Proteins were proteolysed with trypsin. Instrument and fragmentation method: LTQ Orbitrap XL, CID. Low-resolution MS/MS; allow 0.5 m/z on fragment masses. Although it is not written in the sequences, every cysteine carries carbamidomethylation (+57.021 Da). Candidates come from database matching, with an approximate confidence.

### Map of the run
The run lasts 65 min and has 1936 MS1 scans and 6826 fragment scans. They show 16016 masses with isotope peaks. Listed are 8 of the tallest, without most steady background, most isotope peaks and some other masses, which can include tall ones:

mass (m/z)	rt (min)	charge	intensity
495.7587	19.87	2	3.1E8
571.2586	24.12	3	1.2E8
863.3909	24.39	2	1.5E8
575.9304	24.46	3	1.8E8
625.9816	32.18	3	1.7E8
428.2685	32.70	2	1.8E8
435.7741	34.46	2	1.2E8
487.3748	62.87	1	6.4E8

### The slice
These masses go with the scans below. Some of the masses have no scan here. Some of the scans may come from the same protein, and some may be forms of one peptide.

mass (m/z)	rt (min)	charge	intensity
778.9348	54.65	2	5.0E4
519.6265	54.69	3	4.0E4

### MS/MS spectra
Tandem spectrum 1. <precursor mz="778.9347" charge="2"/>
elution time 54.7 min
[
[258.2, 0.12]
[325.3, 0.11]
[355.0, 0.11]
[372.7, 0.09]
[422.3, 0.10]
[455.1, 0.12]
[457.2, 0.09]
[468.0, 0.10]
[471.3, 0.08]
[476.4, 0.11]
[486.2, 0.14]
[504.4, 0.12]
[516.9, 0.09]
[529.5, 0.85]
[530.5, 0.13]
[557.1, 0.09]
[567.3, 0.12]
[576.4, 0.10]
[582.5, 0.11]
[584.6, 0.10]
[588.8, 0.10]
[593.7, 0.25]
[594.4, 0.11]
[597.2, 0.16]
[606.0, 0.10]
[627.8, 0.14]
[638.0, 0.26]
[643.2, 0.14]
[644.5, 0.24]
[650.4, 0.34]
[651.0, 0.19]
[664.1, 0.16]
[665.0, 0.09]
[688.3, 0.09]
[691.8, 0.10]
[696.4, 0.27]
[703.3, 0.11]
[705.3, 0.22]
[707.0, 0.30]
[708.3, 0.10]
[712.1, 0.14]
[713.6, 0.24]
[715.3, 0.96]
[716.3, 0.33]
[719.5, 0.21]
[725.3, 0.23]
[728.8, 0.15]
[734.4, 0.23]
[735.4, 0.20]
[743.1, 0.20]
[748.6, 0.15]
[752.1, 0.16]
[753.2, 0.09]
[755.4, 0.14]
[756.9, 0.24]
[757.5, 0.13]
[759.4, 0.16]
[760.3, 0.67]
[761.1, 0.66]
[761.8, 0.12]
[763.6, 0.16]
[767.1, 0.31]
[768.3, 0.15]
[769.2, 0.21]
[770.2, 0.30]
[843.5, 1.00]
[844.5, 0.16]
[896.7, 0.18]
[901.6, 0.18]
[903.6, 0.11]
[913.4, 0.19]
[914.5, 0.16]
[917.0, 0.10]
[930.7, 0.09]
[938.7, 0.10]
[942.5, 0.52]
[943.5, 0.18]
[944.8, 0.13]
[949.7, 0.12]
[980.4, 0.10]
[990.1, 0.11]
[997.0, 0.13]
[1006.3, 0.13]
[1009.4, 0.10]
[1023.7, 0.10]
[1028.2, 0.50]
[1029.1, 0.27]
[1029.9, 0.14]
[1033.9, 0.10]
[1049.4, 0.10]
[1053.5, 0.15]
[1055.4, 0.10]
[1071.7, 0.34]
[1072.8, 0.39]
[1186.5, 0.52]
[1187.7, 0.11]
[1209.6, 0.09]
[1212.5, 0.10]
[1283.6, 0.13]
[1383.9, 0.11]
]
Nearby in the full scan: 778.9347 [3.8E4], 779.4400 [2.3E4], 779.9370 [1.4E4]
Interpretation: SGLLDEVKADIAAVR [99%]
Peaks accounted for:
ion	m/z
b3	258.2
b5	486.2
y5	529.5
y5 isotope	530.5
b6-H2O	597.2
y6	644.5
y12^2	650.4
b7-H2O	696.4
y7	715.3
y7 isotope	716.3
precursor-H2O^2	770.2
y8	843.5
y8 isotope	844.5
b9	913.4
y9	942.5
y9 isotope	943.5
y10	1071.7
y11	1186.5
y11 isotope	1187.7
b13	1283.6

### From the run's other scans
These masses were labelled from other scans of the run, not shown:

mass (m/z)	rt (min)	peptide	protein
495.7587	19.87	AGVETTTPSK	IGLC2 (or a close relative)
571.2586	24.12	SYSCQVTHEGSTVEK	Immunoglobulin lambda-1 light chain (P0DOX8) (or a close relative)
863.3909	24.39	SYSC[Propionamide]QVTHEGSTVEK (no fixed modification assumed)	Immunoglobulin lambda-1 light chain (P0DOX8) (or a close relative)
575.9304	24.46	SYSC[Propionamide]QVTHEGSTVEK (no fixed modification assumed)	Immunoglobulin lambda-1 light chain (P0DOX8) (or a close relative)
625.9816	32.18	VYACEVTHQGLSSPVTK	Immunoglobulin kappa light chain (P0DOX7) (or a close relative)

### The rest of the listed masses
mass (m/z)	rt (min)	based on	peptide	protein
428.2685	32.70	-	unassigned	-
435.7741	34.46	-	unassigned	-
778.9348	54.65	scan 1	SGLLDEVKADIAAVR	-
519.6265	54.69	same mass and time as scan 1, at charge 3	SGLLDEVKADIAAVR	-
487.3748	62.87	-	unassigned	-